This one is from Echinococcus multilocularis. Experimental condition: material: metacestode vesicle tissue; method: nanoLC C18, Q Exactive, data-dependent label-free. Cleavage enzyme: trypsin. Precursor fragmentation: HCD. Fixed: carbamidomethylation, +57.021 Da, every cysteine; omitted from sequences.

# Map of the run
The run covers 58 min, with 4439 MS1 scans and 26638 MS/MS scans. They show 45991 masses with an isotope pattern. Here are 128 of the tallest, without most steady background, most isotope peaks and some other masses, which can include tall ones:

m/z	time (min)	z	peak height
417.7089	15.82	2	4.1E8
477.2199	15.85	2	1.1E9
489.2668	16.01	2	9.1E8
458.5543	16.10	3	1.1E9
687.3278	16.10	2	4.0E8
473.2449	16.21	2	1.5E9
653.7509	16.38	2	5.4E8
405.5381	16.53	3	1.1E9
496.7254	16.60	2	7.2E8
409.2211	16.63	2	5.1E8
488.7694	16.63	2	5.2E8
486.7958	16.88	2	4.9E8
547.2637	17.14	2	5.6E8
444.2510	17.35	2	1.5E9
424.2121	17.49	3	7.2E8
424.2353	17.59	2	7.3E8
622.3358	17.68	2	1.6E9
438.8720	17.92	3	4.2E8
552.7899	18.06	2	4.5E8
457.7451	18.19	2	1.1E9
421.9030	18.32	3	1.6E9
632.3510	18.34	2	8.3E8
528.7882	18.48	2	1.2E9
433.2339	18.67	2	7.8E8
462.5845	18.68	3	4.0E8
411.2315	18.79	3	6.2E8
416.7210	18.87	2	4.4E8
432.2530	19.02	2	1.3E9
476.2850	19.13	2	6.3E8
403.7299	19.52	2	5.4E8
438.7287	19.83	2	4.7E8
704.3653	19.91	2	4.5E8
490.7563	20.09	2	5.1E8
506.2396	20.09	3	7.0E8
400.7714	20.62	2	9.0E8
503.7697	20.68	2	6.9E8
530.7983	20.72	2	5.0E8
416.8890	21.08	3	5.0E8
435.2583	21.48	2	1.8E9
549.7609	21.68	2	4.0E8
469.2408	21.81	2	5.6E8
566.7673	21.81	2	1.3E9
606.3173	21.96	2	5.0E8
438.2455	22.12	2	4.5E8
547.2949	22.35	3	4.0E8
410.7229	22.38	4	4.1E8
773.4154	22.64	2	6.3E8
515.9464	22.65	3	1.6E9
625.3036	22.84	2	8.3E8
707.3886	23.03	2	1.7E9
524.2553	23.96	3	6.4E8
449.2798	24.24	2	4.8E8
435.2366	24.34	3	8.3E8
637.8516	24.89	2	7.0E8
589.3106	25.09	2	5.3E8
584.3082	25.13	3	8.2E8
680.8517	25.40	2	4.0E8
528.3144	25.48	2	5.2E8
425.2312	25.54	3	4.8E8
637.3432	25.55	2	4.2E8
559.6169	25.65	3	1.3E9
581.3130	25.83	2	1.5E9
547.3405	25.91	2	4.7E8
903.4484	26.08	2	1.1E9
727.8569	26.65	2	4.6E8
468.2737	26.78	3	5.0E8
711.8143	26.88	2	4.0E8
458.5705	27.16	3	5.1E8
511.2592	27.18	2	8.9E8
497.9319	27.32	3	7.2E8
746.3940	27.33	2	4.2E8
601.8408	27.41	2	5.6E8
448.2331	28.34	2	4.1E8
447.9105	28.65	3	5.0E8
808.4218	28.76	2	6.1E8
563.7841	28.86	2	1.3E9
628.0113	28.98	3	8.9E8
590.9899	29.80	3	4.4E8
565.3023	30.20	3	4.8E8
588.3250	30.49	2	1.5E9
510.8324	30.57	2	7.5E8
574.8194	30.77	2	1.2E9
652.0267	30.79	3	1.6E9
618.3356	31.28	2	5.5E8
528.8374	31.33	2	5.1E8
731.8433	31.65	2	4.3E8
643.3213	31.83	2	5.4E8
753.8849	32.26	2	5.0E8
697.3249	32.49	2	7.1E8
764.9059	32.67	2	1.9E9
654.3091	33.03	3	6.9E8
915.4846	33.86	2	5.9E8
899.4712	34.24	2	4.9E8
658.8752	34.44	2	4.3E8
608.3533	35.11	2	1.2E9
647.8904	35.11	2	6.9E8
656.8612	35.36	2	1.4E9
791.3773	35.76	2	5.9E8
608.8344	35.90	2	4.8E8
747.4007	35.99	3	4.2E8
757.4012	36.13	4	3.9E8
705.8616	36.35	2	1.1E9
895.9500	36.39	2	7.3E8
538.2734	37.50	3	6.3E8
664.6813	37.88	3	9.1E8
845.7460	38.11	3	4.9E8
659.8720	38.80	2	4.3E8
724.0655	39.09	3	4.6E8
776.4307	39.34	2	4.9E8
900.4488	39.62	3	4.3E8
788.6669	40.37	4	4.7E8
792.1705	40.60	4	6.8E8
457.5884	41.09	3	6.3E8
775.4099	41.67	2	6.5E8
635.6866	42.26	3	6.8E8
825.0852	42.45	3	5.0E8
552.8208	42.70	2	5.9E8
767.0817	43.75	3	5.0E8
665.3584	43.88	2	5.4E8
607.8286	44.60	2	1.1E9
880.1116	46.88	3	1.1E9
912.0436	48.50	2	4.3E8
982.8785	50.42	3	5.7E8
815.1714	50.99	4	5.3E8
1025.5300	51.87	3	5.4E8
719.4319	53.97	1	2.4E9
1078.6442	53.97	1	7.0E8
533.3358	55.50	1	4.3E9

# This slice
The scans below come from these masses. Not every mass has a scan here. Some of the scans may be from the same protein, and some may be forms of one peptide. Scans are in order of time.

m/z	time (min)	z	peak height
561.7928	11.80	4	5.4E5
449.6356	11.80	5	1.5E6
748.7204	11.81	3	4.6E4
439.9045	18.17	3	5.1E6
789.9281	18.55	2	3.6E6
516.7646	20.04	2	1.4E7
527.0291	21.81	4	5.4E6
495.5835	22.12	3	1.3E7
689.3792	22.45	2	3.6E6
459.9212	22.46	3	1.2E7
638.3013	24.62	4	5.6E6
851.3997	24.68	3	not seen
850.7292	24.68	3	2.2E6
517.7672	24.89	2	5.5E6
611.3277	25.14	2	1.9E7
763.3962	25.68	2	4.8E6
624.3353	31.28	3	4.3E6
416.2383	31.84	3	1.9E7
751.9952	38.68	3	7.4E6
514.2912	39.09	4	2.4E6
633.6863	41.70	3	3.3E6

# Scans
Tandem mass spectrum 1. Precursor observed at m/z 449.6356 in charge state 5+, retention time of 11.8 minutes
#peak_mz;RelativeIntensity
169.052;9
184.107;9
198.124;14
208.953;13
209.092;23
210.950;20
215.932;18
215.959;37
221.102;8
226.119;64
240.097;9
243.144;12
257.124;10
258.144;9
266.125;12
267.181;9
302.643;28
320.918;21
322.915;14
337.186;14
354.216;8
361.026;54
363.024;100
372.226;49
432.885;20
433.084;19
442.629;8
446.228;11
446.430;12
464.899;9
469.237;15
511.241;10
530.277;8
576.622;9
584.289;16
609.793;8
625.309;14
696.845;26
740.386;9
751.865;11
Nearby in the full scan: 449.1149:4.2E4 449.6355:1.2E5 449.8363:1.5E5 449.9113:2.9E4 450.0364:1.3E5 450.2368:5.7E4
Suggested sequence: NKKPQQQPQHHQHQQPQK
Confidence in the match: 90%
Next best: none
Peak annotations:
ion	m/z
y3+	372.23
y9++	584.29
y11++	696.85
y11+++	464.90
y15+++	625.31
b2+	243.14
b12++	740.39
y2-NH3+	258.14
b2-NH3+	226.12
b3-NH3+	354.22
precursor-NH3^5	446.23
precursor-NH3^5 M+1	446.43

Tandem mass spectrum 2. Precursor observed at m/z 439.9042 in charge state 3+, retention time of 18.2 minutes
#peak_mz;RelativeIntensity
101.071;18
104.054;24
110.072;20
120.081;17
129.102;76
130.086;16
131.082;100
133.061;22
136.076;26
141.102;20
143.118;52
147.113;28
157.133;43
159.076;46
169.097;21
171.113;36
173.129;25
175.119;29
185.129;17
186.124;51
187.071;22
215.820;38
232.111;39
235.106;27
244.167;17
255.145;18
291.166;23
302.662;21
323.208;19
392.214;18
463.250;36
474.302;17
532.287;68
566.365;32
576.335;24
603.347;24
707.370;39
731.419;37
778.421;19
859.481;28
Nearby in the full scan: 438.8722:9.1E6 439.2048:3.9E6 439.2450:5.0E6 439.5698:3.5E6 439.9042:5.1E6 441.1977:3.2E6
Suggested sequence: SADALQAKPYPR selected as M+1
Confidence in the match: 90%
Next best: none
Peak annotations:
ion	m/z
y1+	175.12
y4+	532.29
y6+	731.42
y7+	859.48
b2+	159.08
y2-NH3+	255.15
a2+	131.08
Q immonium	101.07
Y immonium	136.08

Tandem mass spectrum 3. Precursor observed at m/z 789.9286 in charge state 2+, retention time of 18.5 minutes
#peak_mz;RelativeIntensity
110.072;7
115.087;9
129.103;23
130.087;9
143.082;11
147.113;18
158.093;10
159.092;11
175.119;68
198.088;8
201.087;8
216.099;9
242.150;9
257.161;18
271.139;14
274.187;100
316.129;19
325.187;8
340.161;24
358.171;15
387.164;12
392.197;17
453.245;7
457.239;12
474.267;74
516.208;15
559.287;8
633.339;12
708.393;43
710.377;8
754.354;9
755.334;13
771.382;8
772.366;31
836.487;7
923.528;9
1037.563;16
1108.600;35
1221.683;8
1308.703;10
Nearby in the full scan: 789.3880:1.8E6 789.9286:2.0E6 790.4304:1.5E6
Suggested sequence: AAQSIANSKPYTTVK
Confidence in the match: 99%
Next best: none
Peak annotations:
ion	m/z
y1+	147.11
y6+	708.39
y7+	836.49
y8+	923.53
y9+	1037.56
y10+	1108.60
y11+	1221.68
b2+	143.08
b3+	271.14
b4+	358.17
y1-H2O+	129.10
y1-NH3+	130.09
y13-NH3++	710.38
b4-H2O+	340.16
b5-H2O+	453.25
a2+	115.09

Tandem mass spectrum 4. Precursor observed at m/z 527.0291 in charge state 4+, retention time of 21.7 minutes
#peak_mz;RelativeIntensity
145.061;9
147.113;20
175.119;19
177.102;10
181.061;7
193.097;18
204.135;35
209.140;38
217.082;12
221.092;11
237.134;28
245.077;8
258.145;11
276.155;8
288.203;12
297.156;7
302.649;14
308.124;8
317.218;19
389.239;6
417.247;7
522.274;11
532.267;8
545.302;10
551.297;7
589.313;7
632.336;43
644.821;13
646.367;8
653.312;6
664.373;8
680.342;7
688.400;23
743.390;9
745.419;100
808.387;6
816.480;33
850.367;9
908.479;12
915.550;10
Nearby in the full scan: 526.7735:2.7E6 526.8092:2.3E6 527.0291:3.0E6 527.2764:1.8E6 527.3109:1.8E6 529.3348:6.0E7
Suggested sequence: ISDHQTRPQPQAISQELR selected as M+1
Confidence in the match: 99%
Next best: none
Peak annotations:
ion	m/z
y1+	175.12
y2+	288.20
y3+	417.25
y4+	545.30
y5+	632.34
y6+	745.42
y14+++	551.30
b9++	532.27
b11++	644.82
b12++	680.34
precursor-H2O++++	522.27
int. PQA	297.16

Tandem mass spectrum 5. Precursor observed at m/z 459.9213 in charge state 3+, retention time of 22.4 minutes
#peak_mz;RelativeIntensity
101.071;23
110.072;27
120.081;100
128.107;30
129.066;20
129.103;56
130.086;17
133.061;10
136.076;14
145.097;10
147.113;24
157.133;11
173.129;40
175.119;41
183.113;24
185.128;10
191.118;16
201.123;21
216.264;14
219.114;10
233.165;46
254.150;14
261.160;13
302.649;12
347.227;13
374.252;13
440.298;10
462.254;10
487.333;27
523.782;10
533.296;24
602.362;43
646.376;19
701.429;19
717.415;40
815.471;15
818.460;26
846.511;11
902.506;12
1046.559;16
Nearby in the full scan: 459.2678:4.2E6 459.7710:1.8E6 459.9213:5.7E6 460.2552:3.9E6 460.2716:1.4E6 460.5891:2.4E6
Suggested sequence: IFAGSSNVDLAKR
Confidence in the match: 99%
Next best: none
Peak annotations:
ion	m/z
y1+	175.12
y3+	374.25
y4+	487.33
y5+	602.36
y6+	701.43
y7+	815.47
y8+	902.51
y10+	1046.56
y10++	523.78
b2+	261.16
a2+	233.17
F immonium	120.08

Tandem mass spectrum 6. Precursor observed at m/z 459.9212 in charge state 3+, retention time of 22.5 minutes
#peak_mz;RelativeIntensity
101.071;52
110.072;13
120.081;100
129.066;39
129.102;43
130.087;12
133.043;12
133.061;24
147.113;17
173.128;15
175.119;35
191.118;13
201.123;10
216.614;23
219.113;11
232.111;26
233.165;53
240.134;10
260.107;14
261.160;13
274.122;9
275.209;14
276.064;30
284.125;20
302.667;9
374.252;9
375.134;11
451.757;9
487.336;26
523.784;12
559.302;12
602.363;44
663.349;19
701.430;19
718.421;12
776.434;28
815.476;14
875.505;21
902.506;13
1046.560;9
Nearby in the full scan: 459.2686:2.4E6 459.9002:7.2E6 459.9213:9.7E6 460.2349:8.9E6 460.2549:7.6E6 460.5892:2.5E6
The same precursor as scan 5 and at about the same time. Recurring here: scan 5's y3+, y4+, y5+, y6+, y7+, y8+, y10+ and y10++.
Suggested sequence: IFAGSSNVDLAKR
Confidence in the match: 99%
Next best: none
Peak annotations:
ion	m/z
y1+	175.12
y3+	374.25
y4+	487.34
y5+	602.36
y6+	701.43
y7+	815.48
y8+	902.51
y8++	451.76
y10+	1046.56
y10++	523.78
y11++	559.30
b2+	261.16
a2+	233.17
int. AG-CO	101.07
int. AG	129.07
int. FA-CO	191.12
int. FA	219.11
F immonium	120.08

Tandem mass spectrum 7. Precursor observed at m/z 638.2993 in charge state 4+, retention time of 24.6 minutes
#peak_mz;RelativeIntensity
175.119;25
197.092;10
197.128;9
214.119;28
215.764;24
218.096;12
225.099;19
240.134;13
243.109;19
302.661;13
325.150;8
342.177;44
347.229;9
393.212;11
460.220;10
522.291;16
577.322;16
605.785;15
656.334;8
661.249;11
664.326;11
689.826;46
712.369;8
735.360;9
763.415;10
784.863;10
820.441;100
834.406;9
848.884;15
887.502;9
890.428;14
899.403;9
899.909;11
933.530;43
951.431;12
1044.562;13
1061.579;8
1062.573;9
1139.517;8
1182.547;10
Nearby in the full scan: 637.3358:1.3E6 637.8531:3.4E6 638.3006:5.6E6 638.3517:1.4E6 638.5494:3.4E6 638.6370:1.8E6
Suggested sequence: MDVDEAPVSAGVPAASTSEAASHGHR selected as M+1
Confidence in the match: 90%
Next best: none
Peak annotations:
ion	m/z
y1+	175.12
y6+	664.33
y7+	735.36
y9+	951.43
y11+	1139.52
y12++	605.79
y14++	689.83
y14+++	460.22
b6+	661.25
int. PAA	240.13

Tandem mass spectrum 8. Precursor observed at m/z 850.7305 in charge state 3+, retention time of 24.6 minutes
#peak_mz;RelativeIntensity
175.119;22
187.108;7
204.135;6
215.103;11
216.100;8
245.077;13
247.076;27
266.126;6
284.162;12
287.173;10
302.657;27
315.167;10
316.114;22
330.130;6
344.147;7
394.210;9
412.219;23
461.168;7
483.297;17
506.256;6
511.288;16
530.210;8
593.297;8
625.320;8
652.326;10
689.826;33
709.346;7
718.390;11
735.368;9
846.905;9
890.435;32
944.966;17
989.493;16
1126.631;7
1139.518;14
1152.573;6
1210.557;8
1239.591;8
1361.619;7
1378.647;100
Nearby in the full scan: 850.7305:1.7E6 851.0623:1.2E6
Suggested sequence: MDVDEAPVSAGVPAASTSEAASHGHR selected as M+1
Confidence in the match: 90%
Next best: none
Peak annotations:
ion	m/z
y1+	175.12
y4+	506.26
y5+	593.30
y7+	735.37
y11+	1139.52
y12+	1210.56
y14+	1378.65
y14++	689.83
y18++	846.91
y20++	944.97
b2+	247.08
b4+	461.17
y14-NH3+	1361.62
int. VS	187.11
int. DV	215.10
int. SAG	216.10
int. DE	245.08
int. PVS	284.16
int. VSAG	315.17
int. DEA	316.11
int. DVD	330.13
int. VDE	344.15
int. PVSAG	412.22
int. PVSAGV	511.29

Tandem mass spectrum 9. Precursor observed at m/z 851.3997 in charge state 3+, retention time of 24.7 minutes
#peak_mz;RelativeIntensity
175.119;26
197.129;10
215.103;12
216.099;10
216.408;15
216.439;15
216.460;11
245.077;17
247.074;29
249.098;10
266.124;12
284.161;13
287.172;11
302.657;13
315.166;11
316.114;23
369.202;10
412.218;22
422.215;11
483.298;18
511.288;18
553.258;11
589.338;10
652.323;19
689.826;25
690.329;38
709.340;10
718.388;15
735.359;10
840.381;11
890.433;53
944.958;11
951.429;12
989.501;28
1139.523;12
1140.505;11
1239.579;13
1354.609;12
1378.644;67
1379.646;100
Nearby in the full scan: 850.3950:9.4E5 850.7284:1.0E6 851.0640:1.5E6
Suggested sequence: MDVDEAPVSAGVPAASTSEAASHGHR selected as M+3
Confidence in the match: 90%
Next best: none
Peak annotations:
ion	m/z
y1+	175.12
y3+	369.20
y7+	735.36
y9+	951.43
y11+	1139.52
y14+	1378.64
y14++	689.83
y20++	944.96
b2+	247.07
int. SAG	216.10
int. PVS	284.16
int. VSAG	315.17
int. DEA	316.11
int. PVSAG	412.22
int. PVSAGV	511.29
y14++ M+1	690.33
y14+ M+1	1379.65

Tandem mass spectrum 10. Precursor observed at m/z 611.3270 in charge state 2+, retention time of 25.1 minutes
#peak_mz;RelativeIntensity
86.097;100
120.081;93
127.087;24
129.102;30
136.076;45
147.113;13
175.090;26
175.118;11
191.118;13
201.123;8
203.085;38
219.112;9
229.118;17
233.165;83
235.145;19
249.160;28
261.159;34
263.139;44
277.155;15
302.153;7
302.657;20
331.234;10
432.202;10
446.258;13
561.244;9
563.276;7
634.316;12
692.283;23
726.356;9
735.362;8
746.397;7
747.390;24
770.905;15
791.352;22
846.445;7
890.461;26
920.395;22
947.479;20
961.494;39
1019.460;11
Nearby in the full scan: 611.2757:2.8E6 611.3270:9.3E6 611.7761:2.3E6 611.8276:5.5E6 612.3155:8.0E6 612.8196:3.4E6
Relative to scan 6, this peptide measures about 156.10 Da lighter. The peaks in common include scan 6's b2+. Shifted by that mass: that scan's y4+ to 331.23 (y3+ here), y5+ to 446.26 (y4+ here), y8+ to 746.40 (y7+ here), y10+ to 890.46 (y9+ here).
Suggested sequence: IFAGSSNVDLAK
Confidence in the match: 99%
Next best: none
Peak annotations:
ion	m/z
y1+	147.11
y3+	331.23
y4+	446.26
y7+	746.40
y9+	890.46
y10+	961.49
b2+	261.16
b6+	563.28
y1-H2O+	129.10
y2-NH3+	201.12
a2+	233.17
int. FA-CO	191.12
int. FA	219.11
int. DL	229.12
L/I immonium	86.10
F immonium	120.08
Apparently also in the isolation window: AMVEVMECPR [z=2] - y1+ 175.12, b2+ 203.09, b3+ 302.15, y3+ 432.20, y4+ 561.24, y5+ 692.28, y6+ 791.35, y7+ 920.40, y8+ 1019.46

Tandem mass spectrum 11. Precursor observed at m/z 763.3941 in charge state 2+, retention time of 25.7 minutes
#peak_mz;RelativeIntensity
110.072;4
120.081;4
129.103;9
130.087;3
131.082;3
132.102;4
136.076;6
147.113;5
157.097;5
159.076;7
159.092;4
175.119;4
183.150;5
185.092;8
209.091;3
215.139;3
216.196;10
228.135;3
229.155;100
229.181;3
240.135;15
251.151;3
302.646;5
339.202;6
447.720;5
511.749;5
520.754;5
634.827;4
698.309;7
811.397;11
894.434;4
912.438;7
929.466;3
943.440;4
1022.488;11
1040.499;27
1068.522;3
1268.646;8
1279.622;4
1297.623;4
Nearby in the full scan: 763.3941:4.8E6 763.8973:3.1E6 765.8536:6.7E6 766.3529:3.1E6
Suggested sequence: ASVPSSSTTHLTQPI
Confidence in the match: 90%
Next best: none
Peak annotations:
ion	m/z
y1+	132.10
y2+	229.16
y12+	1268.65
y12++	634.83
b2+	159.08
b11+	1068.52
b13+	1297.62
y3-H2O+	339.20
b3-H2O+	240.14
b13-H2O+	1279.62
a2+	131.08
int. PS-CO	157.10
int. PS	185.09
int. LT	215.14
int. HL	251.15
H immonium	110.07

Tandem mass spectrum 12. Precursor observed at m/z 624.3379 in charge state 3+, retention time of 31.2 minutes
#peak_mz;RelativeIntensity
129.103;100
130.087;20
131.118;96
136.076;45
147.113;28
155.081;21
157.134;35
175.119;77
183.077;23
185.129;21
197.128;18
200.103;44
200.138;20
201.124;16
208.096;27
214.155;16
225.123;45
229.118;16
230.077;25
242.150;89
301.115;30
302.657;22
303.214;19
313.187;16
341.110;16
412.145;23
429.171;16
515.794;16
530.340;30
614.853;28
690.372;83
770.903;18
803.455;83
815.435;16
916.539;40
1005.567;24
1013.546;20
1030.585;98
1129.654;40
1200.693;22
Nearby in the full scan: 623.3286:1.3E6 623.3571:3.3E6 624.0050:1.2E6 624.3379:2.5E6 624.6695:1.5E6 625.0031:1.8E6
Suggested sequence: LQAQNDAVNLLCQVKR selected as M+1
Confidence in the match: 98%
Next best: none
Peak annotations:
ion	m/z
y1+	175.12
y2+	303.21
y4+	530.34
y5+	690.37
y6+	803.46
y7+	916.54
y8+	1030.59
y8++	515.79
y9+	1129.65
y10+	1200.69
b2+	242.15
b3+	313.19
y13-NH3++	770.90
b2-NH3+	225.12
a2+	214.16
int. QA	200.10
int. ND	230.08
int. NDA	301.12
int. AQND	429.17

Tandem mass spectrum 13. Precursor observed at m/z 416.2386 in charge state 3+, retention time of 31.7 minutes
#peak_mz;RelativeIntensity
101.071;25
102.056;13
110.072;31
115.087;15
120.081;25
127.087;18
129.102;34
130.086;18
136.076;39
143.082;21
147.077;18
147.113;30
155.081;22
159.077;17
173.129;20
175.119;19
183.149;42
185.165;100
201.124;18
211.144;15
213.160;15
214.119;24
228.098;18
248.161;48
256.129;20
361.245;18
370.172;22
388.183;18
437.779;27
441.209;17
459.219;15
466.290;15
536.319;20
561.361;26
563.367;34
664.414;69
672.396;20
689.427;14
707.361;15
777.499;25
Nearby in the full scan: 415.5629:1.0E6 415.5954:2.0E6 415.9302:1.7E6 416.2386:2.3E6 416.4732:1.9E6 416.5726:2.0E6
Suggested sequence: SASSDGKAAVLLK
Confidence in the match: 70%
Next best: none
Peak annotations:
ion	m/z
y1+	147.11
b2+	159.08
b9++	388.18
y1-H2O+	129.10
y1-NH3+	130.09
b3-H2O+	228.10

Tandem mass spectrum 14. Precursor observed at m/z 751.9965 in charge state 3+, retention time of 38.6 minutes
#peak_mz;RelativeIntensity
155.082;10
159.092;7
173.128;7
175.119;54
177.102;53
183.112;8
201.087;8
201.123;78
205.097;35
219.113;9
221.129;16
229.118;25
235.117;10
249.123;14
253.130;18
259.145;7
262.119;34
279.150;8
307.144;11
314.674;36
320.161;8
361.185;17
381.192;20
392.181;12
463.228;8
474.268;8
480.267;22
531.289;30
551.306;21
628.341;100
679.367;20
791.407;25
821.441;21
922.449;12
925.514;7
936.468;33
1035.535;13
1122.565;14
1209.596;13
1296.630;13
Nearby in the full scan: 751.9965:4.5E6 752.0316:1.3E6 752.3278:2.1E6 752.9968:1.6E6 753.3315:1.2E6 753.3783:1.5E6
Suggested sequence: unidentified

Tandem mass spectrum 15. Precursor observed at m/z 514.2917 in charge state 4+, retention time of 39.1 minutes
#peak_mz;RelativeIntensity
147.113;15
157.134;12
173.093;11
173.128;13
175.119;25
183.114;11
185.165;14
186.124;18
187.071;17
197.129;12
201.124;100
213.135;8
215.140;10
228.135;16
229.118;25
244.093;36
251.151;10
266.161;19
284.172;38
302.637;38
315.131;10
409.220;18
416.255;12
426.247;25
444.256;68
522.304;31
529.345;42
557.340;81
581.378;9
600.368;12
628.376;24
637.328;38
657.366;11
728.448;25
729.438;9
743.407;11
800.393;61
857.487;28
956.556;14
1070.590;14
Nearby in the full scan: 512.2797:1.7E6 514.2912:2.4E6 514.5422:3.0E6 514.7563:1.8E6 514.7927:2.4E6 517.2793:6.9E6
Suggested sequence: RVTSLADQLNVEFALIHK
Confidence in the match: 99%
Next best: none
Peak annotations:
ion	m/z
y1+	147.11
y2+	284.17
y5+	581.38
y6+	728.45
y7+	857.49
y8+	956.56
y9+	1070.59
b4+	444.26
b5+	557.34
b6+	628.38
b7+	743.41
y2-H2O+	266.16
b4-H2O+	426.25
a5+	529.35
int. ADQ	315.13

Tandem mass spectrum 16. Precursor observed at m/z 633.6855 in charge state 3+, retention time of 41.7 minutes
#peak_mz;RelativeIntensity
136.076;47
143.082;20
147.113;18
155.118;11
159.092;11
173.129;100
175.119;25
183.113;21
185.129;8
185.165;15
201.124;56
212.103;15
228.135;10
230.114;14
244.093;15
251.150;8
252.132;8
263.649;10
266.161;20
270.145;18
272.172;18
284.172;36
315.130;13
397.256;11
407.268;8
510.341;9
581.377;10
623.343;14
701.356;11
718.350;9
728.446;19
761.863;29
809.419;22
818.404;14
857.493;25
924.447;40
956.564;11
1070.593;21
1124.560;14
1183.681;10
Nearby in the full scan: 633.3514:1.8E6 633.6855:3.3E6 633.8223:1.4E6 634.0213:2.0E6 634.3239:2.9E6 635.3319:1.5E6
Suggested sequence: VTSLADQLNVEFALIHK selected as M+1
Confidence in the match: 99%
Next best: none
Peak annotations:
ion	m/z
y1+	147.11
y2+	284.17
y3+	397.26
y4+	510.34
y5+	581.38
y6+	728.45
y7+	857.49
y8+	956.56
y9+	1070.59
y10+	1183.68
b2+	201.12
y2-H2O+	266.16
b2-H2O+	183.11
b3-H2O+	270.15
a2+	173.13
int. LA	185.13
int. LN	228.14
int. DQ	244.09
int. IH	251.15
int. ADQ	315.13

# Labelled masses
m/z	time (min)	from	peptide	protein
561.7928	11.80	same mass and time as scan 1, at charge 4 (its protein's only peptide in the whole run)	NKKPQQQPQHHQHQQPQK	FAR 17a AIG1 protein (A0A068YFS7) (rests on one peptide)
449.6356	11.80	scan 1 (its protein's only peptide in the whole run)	NKKPQQQPQHHQHQQPQK	FAR 17a AIG1 protein (A0A068YFS7) (rests on one peptide)
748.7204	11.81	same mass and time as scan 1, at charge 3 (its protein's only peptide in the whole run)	NKKPQQQPQHHQHQQPQK	FAR 17a AIG1 protein (A0A068YFS7) (rests on one peptide)
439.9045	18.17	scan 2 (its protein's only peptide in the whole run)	SADALQAKPYPR selected as M+1	mmp1 (rests on one peptide)
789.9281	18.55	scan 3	AAQSIANSKPYTTVK	Tumor protein d52 (A0A068Y339)
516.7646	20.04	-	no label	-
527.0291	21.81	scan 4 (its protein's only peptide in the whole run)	ISDHQTRPQPQAISQELR selected as M+1	mmp1 (rests on one peptide)
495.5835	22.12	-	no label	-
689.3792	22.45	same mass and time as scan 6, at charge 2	IFAGSSNVDLAKR	ribose-phosphate diphosphokinase (A0A068Y198)
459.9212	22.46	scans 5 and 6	IFAGSSNVDLAKR	ribose-phosphate diphosphokinase (A0A068Y198)
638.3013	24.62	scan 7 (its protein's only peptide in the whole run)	MDVDEAPVSAGVPAASTSEAASHGHR selected as M+1	26S proteasome non-ATPase regulatory subunit 4 (A0A068YBW6) (rests on one peptide)
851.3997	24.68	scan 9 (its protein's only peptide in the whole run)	MDVDEAPVSAGVPAASTSEAASHGHR selected as M+3	26S proteasome non-ATPase regulatory subunit 4 (A0A068YBW6) (rests on one peptide)
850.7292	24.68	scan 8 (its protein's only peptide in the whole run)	MDVDEAPVSAGVPAASTSEAASHGHR selected as M+1	26S proteasome non-ATPase regulatory subunit 4 (A0A068YBW6) (rests on one peptide)
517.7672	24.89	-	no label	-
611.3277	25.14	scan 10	IFAGSSNVDLAK	ribose-phosphate diphosphokinase (A0A068Y198)
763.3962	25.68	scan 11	ASVPSSSTTHLTQPI	Tumor protein d52 (A0A068Y339)
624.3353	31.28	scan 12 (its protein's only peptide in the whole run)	LQAQNDAVNLLCQVKR selected as M+1	26S proteasome non-ATPase regulatory subunit 4 (A0A068YBW6) (rests on one peptide)
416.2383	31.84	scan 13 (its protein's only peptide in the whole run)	SASSDGKAAVLLK (uncertain)	Guanine nucleotide exchange factor (A0A087VXV0), if the peptide is right (rests on one peptide)
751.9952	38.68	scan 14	no label	-
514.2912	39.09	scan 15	RVTSLADQLNVEFALIHK	ribose-phosphate diphosphokinase (A0A068Y198)
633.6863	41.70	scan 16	VTSLADQLNVEFALIHK selected as M+1	ribose-phosphate diphosphokinase (A0A068Y198)

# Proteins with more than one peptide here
- Scans 2 and 4: 2 peptides of Metacestode specific membrane protein 1 (mmp1, Q8I7B9). These scans cover residues 101-112 and 127-144 of its 235 residues.
- Scans 3 and 11: 2 peptides of Tumor protein d52 (EmuJ_000361900, A0A068Y339). These scans cover residues 86-100 and 153-167 of its 167 residues.
- Scans 5, 6, 10, 15 and 16: 4 peptides of ribose-phosphate diphosphokinase (EmuJ_000568600, A0A068Y198). These scans cover residues 6-18 and 177-194 of its 318 residues.
- Scans 7, 8, 9 and 12: 2 peptides of 26S proteasome non-ATPase regulatory subunit 4 (EmuJ_000725300, A0A068YBW6). These scans cover residues 22-37 and 325-350 of its 429 residues.